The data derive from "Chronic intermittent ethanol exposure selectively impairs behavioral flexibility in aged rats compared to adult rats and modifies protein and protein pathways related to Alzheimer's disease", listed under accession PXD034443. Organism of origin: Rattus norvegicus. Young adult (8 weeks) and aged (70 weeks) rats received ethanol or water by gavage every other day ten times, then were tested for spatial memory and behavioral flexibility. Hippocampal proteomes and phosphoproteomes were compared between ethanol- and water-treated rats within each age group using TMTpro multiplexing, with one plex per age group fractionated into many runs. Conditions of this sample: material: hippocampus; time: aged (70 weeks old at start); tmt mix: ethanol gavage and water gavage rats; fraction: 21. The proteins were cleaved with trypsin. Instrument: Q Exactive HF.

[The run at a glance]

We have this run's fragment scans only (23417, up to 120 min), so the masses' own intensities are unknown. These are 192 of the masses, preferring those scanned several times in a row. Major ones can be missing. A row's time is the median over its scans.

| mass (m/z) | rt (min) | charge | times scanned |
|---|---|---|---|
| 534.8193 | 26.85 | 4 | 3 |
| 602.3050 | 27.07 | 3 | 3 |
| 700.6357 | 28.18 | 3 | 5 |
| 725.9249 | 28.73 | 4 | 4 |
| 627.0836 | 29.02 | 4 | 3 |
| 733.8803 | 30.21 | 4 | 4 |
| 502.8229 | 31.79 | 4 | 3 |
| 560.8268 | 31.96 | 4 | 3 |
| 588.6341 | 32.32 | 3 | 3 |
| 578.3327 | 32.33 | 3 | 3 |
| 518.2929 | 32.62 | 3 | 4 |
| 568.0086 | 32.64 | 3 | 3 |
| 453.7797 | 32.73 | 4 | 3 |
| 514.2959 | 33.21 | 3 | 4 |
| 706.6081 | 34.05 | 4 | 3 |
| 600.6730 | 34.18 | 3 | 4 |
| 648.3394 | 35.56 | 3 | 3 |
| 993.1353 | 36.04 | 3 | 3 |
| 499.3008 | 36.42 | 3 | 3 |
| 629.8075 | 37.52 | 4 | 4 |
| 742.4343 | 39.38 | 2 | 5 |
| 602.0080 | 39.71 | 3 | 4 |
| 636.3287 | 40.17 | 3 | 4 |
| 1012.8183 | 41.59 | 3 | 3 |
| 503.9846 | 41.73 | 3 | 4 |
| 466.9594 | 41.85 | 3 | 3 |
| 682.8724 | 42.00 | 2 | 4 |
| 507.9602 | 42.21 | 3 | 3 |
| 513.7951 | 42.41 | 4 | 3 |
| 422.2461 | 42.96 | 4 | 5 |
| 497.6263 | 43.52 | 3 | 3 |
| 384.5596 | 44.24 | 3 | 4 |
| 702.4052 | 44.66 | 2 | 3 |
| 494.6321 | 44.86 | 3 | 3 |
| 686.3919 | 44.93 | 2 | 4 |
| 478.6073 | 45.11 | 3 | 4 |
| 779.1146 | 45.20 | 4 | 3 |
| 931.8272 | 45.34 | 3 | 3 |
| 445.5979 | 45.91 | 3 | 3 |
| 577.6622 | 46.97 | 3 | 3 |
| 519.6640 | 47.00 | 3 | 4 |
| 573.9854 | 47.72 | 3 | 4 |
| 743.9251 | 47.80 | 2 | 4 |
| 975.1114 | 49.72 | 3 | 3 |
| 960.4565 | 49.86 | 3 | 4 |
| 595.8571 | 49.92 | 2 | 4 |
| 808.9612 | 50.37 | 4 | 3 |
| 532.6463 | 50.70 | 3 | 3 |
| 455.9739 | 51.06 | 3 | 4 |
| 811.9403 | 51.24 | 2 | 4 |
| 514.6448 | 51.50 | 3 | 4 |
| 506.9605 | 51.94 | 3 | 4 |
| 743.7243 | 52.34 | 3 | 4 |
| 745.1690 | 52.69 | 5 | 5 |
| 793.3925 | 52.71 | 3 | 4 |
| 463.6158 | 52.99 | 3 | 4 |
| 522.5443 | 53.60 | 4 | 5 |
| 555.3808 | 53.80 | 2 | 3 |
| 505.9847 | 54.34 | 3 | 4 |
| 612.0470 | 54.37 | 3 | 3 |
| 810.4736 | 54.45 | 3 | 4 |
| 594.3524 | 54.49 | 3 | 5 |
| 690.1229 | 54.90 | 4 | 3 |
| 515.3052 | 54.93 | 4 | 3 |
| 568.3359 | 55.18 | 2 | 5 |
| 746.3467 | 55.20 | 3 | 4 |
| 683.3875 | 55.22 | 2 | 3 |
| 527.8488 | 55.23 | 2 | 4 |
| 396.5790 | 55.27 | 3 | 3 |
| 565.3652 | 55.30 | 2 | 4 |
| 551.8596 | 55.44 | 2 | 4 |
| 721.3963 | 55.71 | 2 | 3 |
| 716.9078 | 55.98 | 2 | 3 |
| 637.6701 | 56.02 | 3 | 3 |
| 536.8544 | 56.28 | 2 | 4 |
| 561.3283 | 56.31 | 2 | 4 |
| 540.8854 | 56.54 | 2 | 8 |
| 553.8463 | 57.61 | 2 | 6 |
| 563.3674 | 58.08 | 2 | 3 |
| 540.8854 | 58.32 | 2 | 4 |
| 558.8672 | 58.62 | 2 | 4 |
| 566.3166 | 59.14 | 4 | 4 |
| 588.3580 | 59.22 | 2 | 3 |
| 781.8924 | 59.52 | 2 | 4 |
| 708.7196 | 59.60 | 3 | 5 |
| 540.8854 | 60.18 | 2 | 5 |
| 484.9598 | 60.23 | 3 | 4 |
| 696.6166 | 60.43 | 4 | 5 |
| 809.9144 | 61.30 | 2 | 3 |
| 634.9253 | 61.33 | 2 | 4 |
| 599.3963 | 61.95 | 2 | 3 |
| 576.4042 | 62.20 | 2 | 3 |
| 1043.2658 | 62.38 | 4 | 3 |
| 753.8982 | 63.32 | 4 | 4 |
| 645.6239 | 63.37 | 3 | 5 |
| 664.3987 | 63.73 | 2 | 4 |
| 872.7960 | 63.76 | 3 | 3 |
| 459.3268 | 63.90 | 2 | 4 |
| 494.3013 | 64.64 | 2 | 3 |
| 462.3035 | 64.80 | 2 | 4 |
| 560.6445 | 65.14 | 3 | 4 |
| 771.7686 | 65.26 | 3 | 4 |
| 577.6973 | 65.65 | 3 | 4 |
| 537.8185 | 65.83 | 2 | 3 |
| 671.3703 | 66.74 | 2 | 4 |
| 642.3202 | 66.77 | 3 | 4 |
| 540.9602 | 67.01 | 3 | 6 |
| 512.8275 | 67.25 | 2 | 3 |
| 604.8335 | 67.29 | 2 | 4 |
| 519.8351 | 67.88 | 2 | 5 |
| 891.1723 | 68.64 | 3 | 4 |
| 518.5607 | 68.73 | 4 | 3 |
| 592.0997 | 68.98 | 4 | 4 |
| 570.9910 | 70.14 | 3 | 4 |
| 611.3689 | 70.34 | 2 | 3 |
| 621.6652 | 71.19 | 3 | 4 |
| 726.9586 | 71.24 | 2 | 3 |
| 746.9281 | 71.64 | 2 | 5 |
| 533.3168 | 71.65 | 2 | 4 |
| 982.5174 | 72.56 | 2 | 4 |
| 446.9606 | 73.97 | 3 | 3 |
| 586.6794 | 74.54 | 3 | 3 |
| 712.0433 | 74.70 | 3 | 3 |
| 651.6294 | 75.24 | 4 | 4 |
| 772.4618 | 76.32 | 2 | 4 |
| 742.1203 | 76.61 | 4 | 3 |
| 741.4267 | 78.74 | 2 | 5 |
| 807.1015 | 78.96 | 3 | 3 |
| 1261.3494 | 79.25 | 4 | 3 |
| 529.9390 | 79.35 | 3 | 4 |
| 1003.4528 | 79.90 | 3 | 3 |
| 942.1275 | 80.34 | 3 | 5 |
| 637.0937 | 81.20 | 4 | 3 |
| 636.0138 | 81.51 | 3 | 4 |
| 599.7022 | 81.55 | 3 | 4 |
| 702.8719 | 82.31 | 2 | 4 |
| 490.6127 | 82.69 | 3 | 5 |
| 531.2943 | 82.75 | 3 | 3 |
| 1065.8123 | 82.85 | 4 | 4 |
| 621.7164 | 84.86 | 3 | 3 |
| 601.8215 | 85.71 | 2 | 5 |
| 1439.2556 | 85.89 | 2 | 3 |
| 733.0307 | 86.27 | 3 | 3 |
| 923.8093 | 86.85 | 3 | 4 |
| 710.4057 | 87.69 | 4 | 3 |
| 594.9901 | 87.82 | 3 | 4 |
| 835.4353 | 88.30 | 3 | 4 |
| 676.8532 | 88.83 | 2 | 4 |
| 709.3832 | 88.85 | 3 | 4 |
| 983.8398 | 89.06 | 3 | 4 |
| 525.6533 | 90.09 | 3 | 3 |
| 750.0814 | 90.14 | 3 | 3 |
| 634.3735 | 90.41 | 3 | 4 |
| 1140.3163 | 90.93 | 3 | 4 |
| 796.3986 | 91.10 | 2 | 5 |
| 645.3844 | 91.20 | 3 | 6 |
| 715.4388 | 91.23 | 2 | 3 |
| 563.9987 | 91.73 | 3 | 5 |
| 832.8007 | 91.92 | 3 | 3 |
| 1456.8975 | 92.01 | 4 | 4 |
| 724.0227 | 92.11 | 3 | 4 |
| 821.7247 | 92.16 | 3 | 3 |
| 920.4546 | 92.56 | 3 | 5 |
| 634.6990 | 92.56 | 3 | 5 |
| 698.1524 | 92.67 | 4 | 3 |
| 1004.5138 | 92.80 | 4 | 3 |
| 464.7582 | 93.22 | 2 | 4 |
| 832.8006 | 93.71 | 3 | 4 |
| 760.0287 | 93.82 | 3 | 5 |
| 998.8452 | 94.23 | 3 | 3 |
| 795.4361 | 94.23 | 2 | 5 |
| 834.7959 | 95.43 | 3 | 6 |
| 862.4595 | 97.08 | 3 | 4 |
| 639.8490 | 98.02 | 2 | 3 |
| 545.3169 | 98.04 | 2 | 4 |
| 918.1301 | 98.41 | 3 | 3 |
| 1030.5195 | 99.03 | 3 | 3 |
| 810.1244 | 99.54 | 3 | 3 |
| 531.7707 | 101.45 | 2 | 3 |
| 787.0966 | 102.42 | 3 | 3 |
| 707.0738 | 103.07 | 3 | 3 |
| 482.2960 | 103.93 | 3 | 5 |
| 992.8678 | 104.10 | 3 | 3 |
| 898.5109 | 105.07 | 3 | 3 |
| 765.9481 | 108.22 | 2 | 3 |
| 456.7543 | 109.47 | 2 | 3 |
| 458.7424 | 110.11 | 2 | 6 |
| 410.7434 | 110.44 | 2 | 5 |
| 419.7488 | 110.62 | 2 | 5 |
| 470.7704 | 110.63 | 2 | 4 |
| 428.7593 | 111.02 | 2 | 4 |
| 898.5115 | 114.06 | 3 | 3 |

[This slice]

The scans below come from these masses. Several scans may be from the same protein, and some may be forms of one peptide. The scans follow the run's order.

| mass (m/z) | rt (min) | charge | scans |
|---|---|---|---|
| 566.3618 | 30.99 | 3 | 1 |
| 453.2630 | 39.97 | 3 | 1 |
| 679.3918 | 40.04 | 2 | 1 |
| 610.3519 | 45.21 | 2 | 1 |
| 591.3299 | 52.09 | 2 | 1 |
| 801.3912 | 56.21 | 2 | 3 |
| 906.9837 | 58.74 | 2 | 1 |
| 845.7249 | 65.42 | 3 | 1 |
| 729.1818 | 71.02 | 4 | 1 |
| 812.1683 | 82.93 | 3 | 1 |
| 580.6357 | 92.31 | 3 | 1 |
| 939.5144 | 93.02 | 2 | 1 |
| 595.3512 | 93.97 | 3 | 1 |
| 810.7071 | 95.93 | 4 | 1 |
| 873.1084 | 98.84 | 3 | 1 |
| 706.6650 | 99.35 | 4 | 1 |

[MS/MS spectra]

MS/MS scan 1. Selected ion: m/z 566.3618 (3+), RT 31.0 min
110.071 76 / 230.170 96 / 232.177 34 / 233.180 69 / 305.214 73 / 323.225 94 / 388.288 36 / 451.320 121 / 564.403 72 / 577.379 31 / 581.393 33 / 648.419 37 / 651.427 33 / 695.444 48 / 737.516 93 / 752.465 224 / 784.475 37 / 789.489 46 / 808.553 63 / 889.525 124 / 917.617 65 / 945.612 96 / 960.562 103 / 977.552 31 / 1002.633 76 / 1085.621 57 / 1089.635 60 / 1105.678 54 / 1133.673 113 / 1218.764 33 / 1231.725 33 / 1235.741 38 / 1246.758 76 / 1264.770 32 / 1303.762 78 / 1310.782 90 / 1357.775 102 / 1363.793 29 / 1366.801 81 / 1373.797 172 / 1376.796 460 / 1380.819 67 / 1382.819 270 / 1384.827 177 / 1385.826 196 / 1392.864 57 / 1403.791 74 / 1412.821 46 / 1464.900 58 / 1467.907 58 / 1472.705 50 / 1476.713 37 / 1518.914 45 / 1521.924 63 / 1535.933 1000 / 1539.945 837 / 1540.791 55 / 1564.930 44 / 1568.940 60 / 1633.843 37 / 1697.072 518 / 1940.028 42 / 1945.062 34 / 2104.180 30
Peak identities:
* 1697.072 = prec
* 752.465 = y4
* 889.525 = y5
* 451.320 = y1
* 1133.673 = b5
* 960.562 = y6
* 945.612 = b3
* 737.516 = b1
* 1002.633 = b4
* 1246.758 = b6
* 110.071 = H immonium
* 305.214 = intact tag
* 564.403 = y2
* 917.617 = a3
* 808.553 = b2
* 1105.678 = a5
* 695.444 = y3
* 1218.764 = a6
Peptide: [TMTpro]-K[TMTpro]AHGMLK[TMTpro]
Confidence: 99%

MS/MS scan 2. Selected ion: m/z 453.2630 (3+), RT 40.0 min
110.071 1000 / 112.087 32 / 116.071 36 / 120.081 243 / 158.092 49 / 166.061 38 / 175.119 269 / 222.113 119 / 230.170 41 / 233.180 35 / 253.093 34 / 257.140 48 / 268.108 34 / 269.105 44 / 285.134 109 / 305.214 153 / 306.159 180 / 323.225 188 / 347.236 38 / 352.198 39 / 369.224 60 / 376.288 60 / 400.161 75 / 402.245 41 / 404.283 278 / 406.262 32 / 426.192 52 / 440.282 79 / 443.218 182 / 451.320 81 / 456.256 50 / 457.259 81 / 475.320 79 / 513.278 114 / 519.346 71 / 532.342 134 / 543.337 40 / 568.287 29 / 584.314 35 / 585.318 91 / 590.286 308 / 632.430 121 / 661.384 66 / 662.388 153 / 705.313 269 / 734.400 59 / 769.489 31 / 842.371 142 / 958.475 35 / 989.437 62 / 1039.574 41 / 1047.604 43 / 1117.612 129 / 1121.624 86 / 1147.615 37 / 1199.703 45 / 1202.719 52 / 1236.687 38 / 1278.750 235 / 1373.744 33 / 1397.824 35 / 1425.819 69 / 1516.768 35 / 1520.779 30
Peak identities:
* 404.283 = b1
* 175.119 = y1
* 305.214 = intact tag
* 532.342 = b2
* 661.384 = b3
* 376.288 = a1
* 369.224 = y3
* 456.256 = y4
* 158.092 = y1-NH3
* 352.198 = y3-NH3
* 584.314 = y5
* 112.087 = R-NH3 immonium
Peptide: [TMTpro]-VQELQSPPR
Confidence: 99%

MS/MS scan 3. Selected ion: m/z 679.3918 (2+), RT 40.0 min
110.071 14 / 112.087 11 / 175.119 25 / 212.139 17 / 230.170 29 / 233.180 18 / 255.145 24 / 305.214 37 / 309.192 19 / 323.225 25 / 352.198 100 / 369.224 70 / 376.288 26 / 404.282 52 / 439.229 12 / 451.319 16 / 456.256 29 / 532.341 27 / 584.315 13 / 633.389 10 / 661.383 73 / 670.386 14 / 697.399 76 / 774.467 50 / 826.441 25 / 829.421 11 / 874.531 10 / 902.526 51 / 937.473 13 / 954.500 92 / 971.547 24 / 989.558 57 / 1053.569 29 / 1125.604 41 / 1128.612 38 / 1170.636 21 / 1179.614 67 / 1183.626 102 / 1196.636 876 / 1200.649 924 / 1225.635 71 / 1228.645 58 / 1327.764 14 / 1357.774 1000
The same neutral mass as scan 2, in a different charge state and at about the same time. Shared peaks include that scan's b1, b2, b3, y1, y3, y4 and y5.
Peak identities:
* 1357.774 = prec
* 352.198 = y3-NH3
* 954.500 = y8
* 697.399 = y6
* 661.383 = b3
* 369.224 = y3
* 989.558 = b6
* 404.282 = b1
* 902.526 = b5
* 774.467 = b4
* 305.214 = intact tag
* 456.256 = y4
* 532.341 = b2
* 376.288 = a1
* 175.119 = y1
* 826.441 = y7
* 255.145 = y2-NH3
* 971.547 = b6-H2O
* 670.386 = prec-H2O²⁺
* 937.473 = y8-NH3
* 584.315 = y5
* 439.229 = y4-NH3
* 112.087 = R-NH3 immonium
* 874.531 = a5
* 633.389 = a3
Peptide: [TMTpro]-VQELQSPPR
Confidence: 99%

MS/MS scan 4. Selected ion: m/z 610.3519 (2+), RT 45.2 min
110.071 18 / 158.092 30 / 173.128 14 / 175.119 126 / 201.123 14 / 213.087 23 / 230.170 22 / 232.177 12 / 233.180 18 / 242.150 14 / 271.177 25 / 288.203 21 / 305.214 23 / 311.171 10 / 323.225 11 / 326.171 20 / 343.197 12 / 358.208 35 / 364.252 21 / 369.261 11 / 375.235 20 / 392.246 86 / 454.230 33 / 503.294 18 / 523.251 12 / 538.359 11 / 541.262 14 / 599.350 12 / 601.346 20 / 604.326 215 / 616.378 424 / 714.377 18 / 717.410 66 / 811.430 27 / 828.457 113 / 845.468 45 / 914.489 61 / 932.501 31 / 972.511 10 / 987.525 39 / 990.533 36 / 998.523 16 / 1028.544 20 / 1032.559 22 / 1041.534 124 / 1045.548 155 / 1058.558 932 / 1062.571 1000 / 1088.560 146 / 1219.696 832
Peak identities:
* 1219.696 = prec
* 616.378 = y5
* 604.326 = b3
* 175.119 = y1
* 828.457 = y7
* 392.246 = b1
* 717.410 = b4
* 914.489 = b6-H2O
* 845.468 = b5
* 358.208 = y3-NH3
* 454.230 = internal PDLQ
* 932.501 = b6
* 158.092 = y1-NH3
* 811.430 = y7-NH3
* 271.177 = y2-NH3
* 305.214 = intact tag
* 364.252 = a1
* 288.203 = y2
* 326.171 = internal PDL
* 601.346 = prec-H2O²⁺
* 375.235 = y3
* 714.377 = y6-NH3
* 503.294 = y4
* 541.262 = internal PDLQS
* 599.350 = y5-NH3
Peptide: [TMTpro]-SPDLQSLR
Confidence: 99%

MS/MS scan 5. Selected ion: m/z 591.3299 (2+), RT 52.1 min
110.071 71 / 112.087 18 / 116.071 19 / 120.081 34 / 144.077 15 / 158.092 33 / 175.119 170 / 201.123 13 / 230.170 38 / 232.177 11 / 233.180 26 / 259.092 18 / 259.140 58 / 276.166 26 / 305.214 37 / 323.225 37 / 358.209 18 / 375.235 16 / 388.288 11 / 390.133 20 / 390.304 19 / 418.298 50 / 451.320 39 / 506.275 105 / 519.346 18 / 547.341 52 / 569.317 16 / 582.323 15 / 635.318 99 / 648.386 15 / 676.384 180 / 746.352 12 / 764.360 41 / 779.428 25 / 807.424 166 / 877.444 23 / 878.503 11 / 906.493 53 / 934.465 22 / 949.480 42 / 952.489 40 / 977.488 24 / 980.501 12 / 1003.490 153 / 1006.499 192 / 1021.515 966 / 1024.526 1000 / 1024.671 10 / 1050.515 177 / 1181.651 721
Peak identities:
* 1181.651 = prec
* 676.384 = b3
* 175.119 = y1
* 807.424 = b4
* 506.275 = y4
* 635.318 = y5
* 259.140 = y2-NH3
* 906.493 = b5
* 547.341 = b2
* 418.298 = b1
* 764.360 = y6
* 305.214 = intact tag
* 158.092 = y1-NH3
* 276.166 = y2
* 779.428 = a4
* 390.133 = internal EEM
* 390.304 = a1
* 519.346 = a2
* 358.209 = y3-NH3
* 112.087 = R-NH3 immonium
* 375.235 = y3
* 582.323 = prec-H2O²⁺
* 648.386 = a3
* 746.352 = y6-H2O
* 878.503 = a5
Peptide: [TMTpro]-LEEMVTR
Confidence: 99%

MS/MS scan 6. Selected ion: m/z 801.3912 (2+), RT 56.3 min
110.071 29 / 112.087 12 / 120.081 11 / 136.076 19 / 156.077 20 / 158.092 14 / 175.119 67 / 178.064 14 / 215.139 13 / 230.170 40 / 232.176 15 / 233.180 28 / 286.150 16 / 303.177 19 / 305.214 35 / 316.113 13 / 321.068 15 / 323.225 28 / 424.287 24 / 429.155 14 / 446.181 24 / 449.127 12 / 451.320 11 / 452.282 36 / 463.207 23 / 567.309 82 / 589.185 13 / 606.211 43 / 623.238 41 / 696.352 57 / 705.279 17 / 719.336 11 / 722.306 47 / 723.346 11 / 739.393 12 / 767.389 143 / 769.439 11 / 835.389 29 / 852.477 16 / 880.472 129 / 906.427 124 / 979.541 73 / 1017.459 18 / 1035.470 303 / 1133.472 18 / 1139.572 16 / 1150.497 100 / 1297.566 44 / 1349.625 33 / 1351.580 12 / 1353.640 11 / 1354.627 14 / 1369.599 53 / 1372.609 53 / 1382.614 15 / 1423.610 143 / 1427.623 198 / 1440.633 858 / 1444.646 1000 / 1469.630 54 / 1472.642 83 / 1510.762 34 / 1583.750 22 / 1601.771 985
Peak identities:
* 1601.771 = prec
* 1035.470 = y8
* 767.389 = b4
* 880.472 = b5
* 906.427 = y7
* 1150.497 = y9
* 567.309 = b2
* 979.541 = b6
* 175.119 = y1
* 696.352 = b3
* 722.306 = y5
* 606.211 = y4-NH3
* 623.238 = y4
* 452.282 = b1
* 305.214 = intact tag
* 835.389 = y6
* 446.181 = y3-NH3
* 424.287 = a1
* 463.207 = y3
* 303.177 = y2
* 1133.472 = y9-NH3
* 1017.459 = y8-H2O
* 705.279 = y5-NH3
* 286.150 = y2-NH3
* 852.477 = a5
* 1139.572 = b7
* 158.092 = y1-NH3
* 316.113 = internal DEA
* 112.087 = R-NH3 immonium
* 449.127 = internal C[Carbamidomethyl]C[Carbamidomethyl]Q
* 739.393 = a4
* 120.081 = F immonium
Peptide: [TMTpro]-FDEAIVC[Carbamidomethyl]C[Carbamidomethyl]QR
Confidence: 99%

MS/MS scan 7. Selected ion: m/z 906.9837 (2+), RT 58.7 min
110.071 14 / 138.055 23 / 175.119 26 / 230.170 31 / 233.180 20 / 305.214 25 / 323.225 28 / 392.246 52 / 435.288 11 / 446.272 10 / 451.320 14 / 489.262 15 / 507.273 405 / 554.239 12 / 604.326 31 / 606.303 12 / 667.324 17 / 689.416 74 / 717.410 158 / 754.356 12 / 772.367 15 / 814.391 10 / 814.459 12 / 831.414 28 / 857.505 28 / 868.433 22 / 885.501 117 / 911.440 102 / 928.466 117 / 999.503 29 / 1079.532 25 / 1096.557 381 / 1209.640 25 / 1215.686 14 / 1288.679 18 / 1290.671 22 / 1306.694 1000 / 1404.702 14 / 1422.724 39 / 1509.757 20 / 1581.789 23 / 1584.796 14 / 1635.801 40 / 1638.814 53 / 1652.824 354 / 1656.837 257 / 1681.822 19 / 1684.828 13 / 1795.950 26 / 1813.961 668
Peak identities:
* 1306.694 = y12
* 507.273 = b2
* 1096.557 = y10
* 717.410 = b4
* 885.501 = b6
* 928.466 = y8
* 911.440 = y8-NH3
* 689.416 = a4
* 392.246 = b1
* 604.326 = b3
* 999.503 = y9
* 857.505 = a6
* 831.414 = y7
* 175.119 = y1
* 1209.640 = y11
* 305.214 = intact tag
* 1079.532 = y10-NH3
* 1288.679 = y12-H2O
* 667.324 = internal PPQC[Carbamidomethyl]AL
* 489.262 = b2-H2O
* 1404.702 = y13-NH3
* 814.459 = b5
* 554.239 = internal PPQC[Carbamidomethyl]A
* 606.303 = y5
* 814.391 = y7-NH3
* 446.272 = y4
Peptide: [TMTpro]-SDPLPAPPQC[Carbamidomethyl]ALSR
Confidence: 99%

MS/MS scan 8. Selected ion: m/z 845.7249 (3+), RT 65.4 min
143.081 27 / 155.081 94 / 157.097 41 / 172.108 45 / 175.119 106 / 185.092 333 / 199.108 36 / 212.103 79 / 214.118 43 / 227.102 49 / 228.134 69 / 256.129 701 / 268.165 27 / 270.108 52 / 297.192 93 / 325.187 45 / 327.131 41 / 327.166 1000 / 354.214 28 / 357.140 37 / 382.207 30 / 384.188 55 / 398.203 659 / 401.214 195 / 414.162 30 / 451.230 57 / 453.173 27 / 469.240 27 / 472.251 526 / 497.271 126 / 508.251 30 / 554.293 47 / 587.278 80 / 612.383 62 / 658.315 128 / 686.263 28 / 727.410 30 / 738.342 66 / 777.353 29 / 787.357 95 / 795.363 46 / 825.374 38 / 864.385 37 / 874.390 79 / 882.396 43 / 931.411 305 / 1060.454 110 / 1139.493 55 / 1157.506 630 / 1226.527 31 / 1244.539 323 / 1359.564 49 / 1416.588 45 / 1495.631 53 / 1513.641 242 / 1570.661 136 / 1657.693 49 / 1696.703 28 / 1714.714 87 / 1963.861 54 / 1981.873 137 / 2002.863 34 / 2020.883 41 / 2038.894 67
Peak identities:
* 327.166 = b4
* 256.129 = b3
* 398.203 = b5
* 1157.506 = y11
* 472.251 = y4
* 185.092 = b2
* 1244.539 = y12
* 931.411 = y9
* 1513.641 = y15
* 401.214 = y3
* 1981.873 = y21
* 1570.661 = y16
* 658.315 = y6
* 497.271 = b6
* 1060.454 = y10
* 175.119 = y1
* 787.357 = y7
* 155.081 = internal GP
* 1714.714 = y18
* 587.278 = y5
* 212.103 = internal GPG
* 874.390 = y8
* 228.134 = a3
* 2038.894 = y22
* 1139.493 = y11-H2O
* 384.188 = y3-NH3
* 1963.861 = y21-H2O
* 1495.631 = y15-H2O
* 270.108 = internal PGD
* 1657.693 = y17
* 1359.564 = y13
* 227.102 = internal PE
* 554.293 = b7
* 325.187 = internal AVGP
* 1416.588 = y14
* 214.118 = internal AAA
* 2020.883 = y22-H2O
* 157.097 = a2
* 327.131 = internal GPGD
* 357.140 = internal PGDS
* 199.108 = internal PE-CO
* 1226.527 = y12-H2O
* 1696.703 = y18-H2O
* 469.240 = internal PGLGSG
* 143.081 = internal AA
* 268.165 = internal PGL
Peptide: [Acetyl]-AAAAAVGPGLGSGPGDSPEGSEADAPER
Confidence: 99%

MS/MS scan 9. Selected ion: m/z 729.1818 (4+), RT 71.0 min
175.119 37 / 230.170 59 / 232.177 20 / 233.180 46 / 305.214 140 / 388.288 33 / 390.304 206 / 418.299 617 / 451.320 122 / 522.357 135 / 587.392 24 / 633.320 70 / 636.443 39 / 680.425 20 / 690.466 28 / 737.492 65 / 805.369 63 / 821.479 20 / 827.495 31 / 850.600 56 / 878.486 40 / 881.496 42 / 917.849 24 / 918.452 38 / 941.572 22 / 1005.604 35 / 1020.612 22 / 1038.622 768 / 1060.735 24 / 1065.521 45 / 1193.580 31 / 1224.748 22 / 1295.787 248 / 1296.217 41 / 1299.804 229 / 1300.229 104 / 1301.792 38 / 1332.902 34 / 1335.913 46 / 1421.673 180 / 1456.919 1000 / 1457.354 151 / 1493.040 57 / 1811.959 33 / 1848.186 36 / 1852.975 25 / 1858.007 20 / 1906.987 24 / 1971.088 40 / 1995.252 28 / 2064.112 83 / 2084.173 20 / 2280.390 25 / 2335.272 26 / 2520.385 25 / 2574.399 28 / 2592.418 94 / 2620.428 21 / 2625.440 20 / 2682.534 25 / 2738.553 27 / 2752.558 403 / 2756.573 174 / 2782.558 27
Peak identities:
* 418.299 = b1
* 390.304 = a1
* 1421.673 = y12
* 1457.354 = prec²⁺
* 305.214 = intact tag
* 522.357 = b4-NH3²⁺
* 2064.112 = y15
* 633.320 = y5
* 805.369 = y7
* 1493.040 = b5
* 850.600 = b2
* 1065.521 = y9
* 918.452 = y8
* 175.119 = y1
* 1193.580 = y10
* 1060.735 = b4
Peptide: [TMTpro]-LK[TMTpro]PIK[TMTpro]PMQFLGDEETVR
Confidence: 99%

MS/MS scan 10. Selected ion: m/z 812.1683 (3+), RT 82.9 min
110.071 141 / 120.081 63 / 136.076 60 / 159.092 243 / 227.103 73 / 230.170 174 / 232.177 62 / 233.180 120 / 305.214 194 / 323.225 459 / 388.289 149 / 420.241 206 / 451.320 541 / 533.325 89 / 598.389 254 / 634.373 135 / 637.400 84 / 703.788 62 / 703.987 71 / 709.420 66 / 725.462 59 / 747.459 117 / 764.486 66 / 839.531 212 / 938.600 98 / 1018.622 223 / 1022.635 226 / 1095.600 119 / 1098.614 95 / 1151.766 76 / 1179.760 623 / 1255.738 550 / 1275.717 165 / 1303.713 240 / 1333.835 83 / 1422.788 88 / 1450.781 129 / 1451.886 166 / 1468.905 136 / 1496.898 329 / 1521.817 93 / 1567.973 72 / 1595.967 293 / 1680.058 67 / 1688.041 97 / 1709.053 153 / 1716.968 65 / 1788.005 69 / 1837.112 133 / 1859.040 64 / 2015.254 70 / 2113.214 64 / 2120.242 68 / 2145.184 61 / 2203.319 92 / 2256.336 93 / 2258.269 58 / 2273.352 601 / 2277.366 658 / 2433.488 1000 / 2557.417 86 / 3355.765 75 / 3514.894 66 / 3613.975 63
Peak identities:
* 1179.760 = b5
* 1255.738 = y8
* 451.320 = y1
* 1496.898 = b8
* 1595.967 = b9
* 598.389 = y2
* 839.531 = y4
* 420.241 = b1
* 305.214 = intact tag
* 1709.053 = b10
* 1468.905 = a8
* 634.373 = b3
* 1837.112 = b11
* 747.459 = b4
* 938.600 = y5
* 1688.041 = y9
* 533.325 = b2
* 1333.835 = b7
* 1151.766 = a5
* 1567.973 = a9
* 2015.254 = y12
* 709.420 = y3-NH3
* 120.081 = F immonium
* 136.076 = Y immonium
Peptide: [TMTpro]-DLTLK[TMTpro]PGYVLQFK[TMTpro]
Confidence: 99%

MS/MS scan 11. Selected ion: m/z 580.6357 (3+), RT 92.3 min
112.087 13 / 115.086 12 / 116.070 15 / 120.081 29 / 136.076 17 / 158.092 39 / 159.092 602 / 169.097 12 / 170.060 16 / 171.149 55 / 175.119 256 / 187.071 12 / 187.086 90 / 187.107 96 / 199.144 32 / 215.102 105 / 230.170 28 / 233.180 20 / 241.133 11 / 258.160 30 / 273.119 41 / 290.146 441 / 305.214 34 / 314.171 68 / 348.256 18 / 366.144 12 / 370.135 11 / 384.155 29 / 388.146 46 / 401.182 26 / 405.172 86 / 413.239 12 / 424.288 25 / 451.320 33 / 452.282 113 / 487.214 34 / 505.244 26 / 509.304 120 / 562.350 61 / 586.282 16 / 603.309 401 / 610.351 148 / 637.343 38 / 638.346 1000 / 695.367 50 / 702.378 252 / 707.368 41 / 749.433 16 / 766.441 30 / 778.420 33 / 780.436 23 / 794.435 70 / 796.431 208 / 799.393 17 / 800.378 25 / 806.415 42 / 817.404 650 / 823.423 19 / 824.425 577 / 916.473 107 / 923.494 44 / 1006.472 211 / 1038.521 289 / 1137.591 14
Peak identities:
* 638.346 = b3
* 817.404 = y7
* 159.092 = W immonium
* 824.425 = b4
* 290.146 = y2
* 603.309 = y5
* 1038.521 = b6
* 175.119 = y1
* 702.378 = y6
* 796.431 = a4
* 610.351 = a3
* 509.304 = b2
* 452.282 = b1
* 916.473 = y8
* 215.102 = internal VD
* 187.107 = internal VD-CO
* 405.172 = y3
* 314.171 = internal VDV
* 171.149 = internal VV-CO
* 388.146 = y3-NH3
* 923.494 = b5
* 806.415 = b4-H2O
* 273.119 = y2-NH3
* 158.092 = y1-NH3
* 487.214 = y4-NH3
* 305.214 = intact tag
* 199.144 = internal VV
* 120.081 = F immonium
* 401.182 = internal WVD
* 424.288 = a1
* 800.378 = y7-NH3
* 799.393 = y7-H2O
* 586.282 = y5-NH3
* 1137.591 = b7
* 112.087 = R-NH3 immonium
* 413.239 = internal VDVV
* 187.071 = internal GE
Peptide: [TMTpro]-FGEWVDVVVDDR
Confidence: 99%

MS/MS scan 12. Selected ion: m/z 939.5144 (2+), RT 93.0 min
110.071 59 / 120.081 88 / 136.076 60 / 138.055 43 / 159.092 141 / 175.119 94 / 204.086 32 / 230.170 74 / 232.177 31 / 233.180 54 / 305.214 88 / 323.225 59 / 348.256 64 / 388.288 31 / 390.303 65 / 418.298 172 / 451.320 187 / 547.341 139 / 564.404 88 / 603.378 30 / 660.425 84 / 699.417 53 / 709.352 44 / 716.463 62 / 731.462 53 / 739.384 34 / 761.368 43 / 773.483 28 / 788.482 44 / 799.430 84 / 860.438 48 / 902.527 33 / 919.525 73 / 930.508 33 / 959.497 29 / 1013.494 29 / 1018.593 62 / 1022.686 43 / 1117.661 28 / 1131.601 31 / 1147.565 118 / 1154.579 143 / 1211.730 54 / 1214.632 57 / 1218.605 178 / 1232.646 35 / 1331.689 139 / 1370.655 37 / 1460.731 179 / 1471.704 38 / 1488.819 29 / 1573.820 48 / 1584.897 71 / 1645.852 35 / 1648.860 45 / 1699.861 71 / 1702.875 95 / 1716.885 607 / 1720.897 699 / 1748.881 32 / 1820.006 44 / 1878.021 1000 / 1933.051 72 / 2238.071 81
Peak identities:
* 1878.021 = prec
* 1460.731 = y14
* 1218.605 = y12
* 418.298 = b1
* 159.092 = W immonium
* 547.341 = b2
* 1331.689 = y13
* 1147.565 = y11
* 175.119 = y1
* 305.214 = intact tag
* 660.425 = b3
* 919.525 = b6
* 390.303 = a1
* 1018.593 = b7
* 731.462 = b4
* 860.438 = y8
* 788.482 = b5
* 761.368 = y7
* 930.508 = prec-H2O²⁺
* 959.497 = y9
* 1488.819 = b11
* 1117.661 = b8
Peptide: [TMTpro]-LEIAGMVVGQWAGSR
Confidence: 99%

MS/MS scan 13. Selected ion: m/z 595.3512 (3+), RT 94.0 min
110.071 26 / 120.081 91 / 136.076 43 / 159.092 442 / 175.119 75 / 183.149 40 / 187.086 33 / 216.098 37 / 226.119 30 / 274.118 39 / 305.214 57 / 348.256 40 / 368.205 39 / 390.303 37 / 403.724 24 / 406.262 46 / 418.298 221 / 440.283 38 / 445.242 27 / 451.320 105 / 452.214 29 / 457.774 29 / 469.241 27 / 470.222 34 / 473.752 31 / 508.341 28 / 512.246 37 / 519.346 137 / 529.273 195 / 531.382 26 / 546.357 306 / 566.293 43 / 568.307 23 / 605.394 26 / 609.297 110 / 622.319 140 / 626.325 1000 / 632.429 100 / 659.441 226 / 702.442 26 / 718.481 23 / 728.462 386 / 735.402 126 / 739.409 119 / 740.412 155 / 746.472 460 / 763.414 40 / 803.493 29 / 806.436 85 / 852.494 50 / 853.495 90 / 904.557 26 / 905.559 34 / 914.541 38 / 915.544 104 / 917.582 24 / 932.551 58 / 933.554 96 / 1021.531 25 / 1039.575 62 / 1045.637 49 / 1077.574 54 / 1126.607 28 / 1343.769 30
Peak identities:
* 626.325 = y5
* 746.472 = b4
* 159.092 = W immonium
* 728.462 = b4-H2O
* 546.357 = b2
* 659.441 = b3
* 418.298 = b1
* 529.273 = y4
* 739.409 = y6
* 609.297 = y5-NH3
* 175.119 = y1
* 932.551 = b5
* 305.214 = intact tag
* 852.494 = y7
* 1045.637 = b6
* 274.118 = internal SW
* 914.541 = b5-H2O
* 390.303 = a1
* 512.246 = y4-NH3
* 226.119 = internal PQ
* 452.214 = internal PPQE
* 904.557 = a5
* 718.481 = a4
Peptide: [TMTpro]-IQLSWLLPPQER
Confidence: 99%

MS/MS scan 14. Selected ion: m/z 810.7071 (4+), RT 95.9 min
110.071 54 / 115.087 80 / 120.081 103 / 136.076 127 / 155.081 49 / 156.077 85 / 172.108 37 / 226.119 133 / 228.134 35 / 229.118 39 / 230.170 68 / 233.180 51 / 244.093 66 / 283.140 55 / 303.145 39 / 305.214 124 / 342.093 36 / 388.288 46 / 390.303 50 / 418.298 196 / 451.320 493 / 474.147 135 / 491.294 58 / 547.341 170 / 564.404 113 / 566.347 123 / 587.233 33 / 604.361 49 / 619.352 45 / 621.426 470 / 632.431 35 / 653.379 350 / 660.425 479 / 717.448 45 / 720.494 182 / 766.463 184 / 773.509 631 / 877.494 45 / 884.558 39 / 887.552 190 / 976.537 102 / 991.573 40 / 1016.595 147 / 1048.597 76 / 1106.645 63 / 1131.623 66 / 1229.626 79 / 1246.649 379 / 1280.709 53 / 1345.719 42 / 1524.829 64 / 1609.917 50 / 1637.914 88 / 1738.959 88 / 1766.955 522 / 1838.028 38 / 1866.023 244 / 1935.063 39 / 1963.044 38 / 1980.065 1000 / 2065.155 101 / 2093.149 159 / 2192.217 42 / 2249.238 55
Peak identities:
* 1980.065 = b14
* 1766.955 = b12
* 451.320 = y1
* 653.379 = y3
* 1866.023 = b13
* 766.463 = y4
* 2093.149 = b15
* 226.119 = internal PQ
* 305.214 = intact tag
* 566.347 = y2
* 120.081 = F immonium
* 2065.155 = a15
* 1738.959 = a12
* 1637.914 = b11
* 1048.597 = y7
* 1524.829 = b10
* 491.294 = b1
* 283.140 = internal GPQ
* 2249.238 = b17
* 1280.709 = b8
* 1609.917 = a11
* 155.081 = internal GP
* 619.352 = b2
* 877.494 = y5-NH3
* 2192.217 = b16
* 991.573 = y6
* 229.118 = internal EV
* 1838.028 = a13
* 1963.044 = b14-NH3
* 228.134 = internal NI
Peptide: [TMTpro]-WQTSGIFRPFIEVNIVGPQLSDK[TMTpro]
Confidence: 99%
Another precursor seems to contribute: [TMTpro]-LEIINEDDVEAYVGLK[TMTpro], 3+, precursor 810.12. Ions: b2 547.341, y2 564.404, y3 621.426, b3 660.425, y4 720.494, b4 773.509, b5 887.552, b6 1016.595, b7 1131.623, b8 1246.649, b9 1345.719

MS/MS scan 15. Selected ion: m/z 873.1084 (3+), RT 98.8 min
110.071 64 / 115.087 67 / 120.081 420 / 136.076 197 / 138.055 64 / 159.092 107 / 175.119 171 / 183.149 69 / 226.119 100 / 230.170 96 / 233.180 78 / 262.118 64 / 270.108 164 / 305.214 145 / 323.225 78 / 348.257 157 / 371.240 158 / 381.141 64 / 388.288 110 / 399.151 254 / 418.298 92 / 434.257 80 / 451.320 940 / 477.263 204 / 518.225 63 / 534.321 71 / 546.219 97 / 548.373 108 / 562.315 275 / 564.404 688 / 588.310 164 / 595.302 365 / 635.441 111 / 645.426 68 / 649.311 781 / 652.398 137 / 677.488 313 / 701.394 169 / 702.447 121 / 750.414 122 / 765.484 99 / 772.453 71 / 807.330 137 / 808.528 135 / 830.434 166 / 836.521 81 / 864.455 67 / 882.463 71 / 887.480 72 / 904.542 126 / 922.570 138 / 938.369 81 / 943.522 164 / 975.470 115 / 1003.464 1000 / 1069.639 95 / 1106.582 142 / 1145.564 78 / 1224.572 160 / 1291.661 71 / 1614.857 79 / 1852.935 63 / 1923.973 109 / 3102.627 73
Peak identities:
* 1003.464 = b7
* 451.320 = y1
* 649.311 = b4
* 564.404 = y2
* 120.081 = F immonium
* 677.488 = y3
* 399.151 = internal EPGD
* 477.263 = b2
* 270.108 = internal GDP
* 305.214 = intact tag
* 922.570 = y5
* 808.528 = y4
* 975.470 = a7
* 226.119 = internal PQ
* 546.219 = internal PGDEF
* 1069.639 = y6
* 1614.857 = y11
* 262.118 = internal FN
Peptide: [TMTpro]-GDGDPQEPGDEFFNMLIK[TMTpro]
Confidence: 99%

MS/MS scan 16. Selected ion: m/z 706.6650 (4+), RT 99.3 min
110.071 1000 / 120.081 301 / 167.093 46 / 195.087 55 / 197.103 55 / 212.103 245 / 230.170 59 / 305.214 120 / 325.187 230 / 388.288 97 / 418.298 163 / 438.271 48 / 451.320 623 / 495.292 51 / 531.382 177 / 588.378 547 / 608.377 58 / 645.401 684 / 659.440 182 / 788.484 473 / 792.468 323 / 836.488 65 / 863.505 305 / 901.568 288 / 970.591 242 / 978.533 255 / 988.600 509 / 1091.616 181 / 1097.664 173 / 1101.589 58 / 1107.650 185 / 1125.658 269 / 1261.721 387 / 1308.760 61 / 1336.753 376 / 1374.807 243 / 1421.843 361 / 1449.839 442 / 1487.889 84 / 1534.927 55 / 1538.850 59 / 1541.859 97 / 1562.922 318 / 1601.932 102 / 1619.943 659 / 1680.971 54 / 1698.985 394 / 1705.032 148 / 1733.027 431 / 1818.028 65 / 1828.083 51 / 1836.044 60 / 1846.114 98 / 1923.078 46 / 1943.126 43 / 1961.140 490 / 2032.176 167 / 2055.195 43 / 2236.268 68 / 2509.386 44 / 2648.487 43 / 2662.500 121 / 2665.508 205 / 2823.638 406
Peak identities:
* 110.071 = H immonium
* 645.401 = y3
* 1619.943 = b12
* 451.320 = y1
* 588.378 = y2
* 988.600 = b6
* 1961.140 = b15
* 788.484 = b4
* 1449.839 = b10
* 1733.027 = b13
* 2823.638 = prec
* 1698.985 = y13
* 1261.721 = y9
* 1336.753 = b9
* 1421.843 = a10
* 792.468 = y4
* 1562.922 = b11
* 863.505 = y5
* 120.081 = F immonium
* 901.568 = b5
* 1125.658 = b7
* 978.533 = y6
* 212.103 = internal PN
* 1374.807 = y10
* 970.591 = b6-H2O
* 325.187 = internal PNI
* 1107.650 = b7-H2O
* 659.440 = b3
* 1091.616 = y7
* 531.382 = b2
* 1097.664 = a7
* 2032.176 = b16
* 418.298 = b1
* 1705.032 = a13
* 305.214 = intact tag
* 1601.932 = y12
* 1846.114 = b14
* 1487.889 = y11
* 2236.268 = b18
* 1818.028 = y14-H2O
* 1308.760 = a9
* 1836.044 = y14
* 608.377 = internal PNIIGL
* 195.087 = internal GH
* 1534.927 = a11
* 1680.971 = y13-H2O
* 495.292 = internal PNIIG
* 438.271 = internal PNII
* 167.093 = internal GH-CO
* 1923.078 = y15
* 1943.126 = b15-H2O
Peptide: [TMTpro]-LLQELSHPNIIGLLDAFGHK[TMTpro]
Confidence: 99%

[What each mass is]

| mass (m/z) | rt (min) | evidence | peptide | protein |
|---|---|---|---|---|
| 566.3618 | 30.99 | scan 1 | [TMTpro]-K[TMTpro]AHGMLK[TMTpro] | Vps51 |
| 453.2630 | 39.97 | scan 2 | [TMTpro]-VQELQSPPR | Unc13a (or a close relative) |
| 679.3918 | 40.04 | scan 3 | [TMTpro]-VQELQSPPR | Unc13a (or a close relative) |
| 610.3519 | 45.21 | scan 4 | [TMTpro]-SPDLQSLR | Unc13a (or a close relative) |
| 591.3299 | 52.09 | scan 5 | [TMTpro]-LEEMVTR | Tsg101 |
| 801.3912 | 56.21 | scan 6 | [TMTpro]-FDEAIVC[Carbamidomethyl]C[Carbamidomethyl]QR | Gpsm1 |
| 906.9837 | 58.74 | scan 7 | [TMTpro]-SDPLPAPPQC[Carbamidomethyl]ALSR | Fam120c |
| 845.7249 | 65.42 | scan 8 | [Acetyl]-AAAAAVGPGLGSGPGDSPEGSEADAPER | Vps51 |
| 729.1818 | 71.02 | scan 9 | [TMTpro]-LK[TMTpro]PIK[TMTpro]PMQFLGDEETVR | Pgam1 |
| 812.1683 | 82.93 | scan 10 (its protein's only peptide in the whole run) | [TMTpro]-DLTLK[TMTpro]PGYVLQFK[TMTpro] | Reln (rests on one peptide) |
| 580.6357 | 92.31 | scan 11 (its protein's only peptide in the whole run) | [TMTpro]-FGEWVDVVVDDR | Capn5 (rests on one peptide) |
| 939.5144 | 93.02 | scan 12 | [TMTpro]-LEIAGMVVGQWAGSR | Fam120c |
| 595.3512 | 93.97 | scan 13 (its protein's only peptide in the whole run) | [TMTpro]-IQLSWLLPPQER | Ptprf (rests on one peptide) |
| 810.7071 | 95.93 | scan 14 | [TMTpro]-WQTSGIFRPFIEVNIVGPQLSDK[TMTpro] | Unc13a |
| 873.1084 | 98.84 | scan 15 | [TMTpro]-GDGDPQEPGDEFFNMLIK[TMTpro] | Gpsm1 |
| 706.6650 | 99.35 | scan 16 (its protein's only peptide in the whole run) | [TMTpro]-LLQELSHPNIIGLLDAFGHK[TMTpro] | Cdk7 (rests on one peptide) |

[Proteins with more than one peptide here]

- Scans 1 and 8: 2 peptides of Vacuolar protein sorting-associated protein 51 homolog (Vps51, A6HZC7). These scans cover residues 2-29 and 32-38 of its 782 residues.
- Scans 2, 3, 4 and 14: 3 peptides of Protein unc-13 homolog A (Unc13a, Q62768). These scans cover residues 996-1004, 1501-1508 and 1591-1613 of its 1735 residues. 2 of the peptides could also come from a close relative.
- Scans 6 and 15: 2 peptides of G-protein-signaling modulator 1 (Gpsm1, Q9R080). These scans cover residues 122-131 and 586-603 of its 673 residues.
- Scans 7 and 12: 2 peptides of Family with sequence similarity 120 member C (Fam120c, A0A8I6A052). These scans cover residues 1091-1105 and 1179-1192 of its 1229 residues.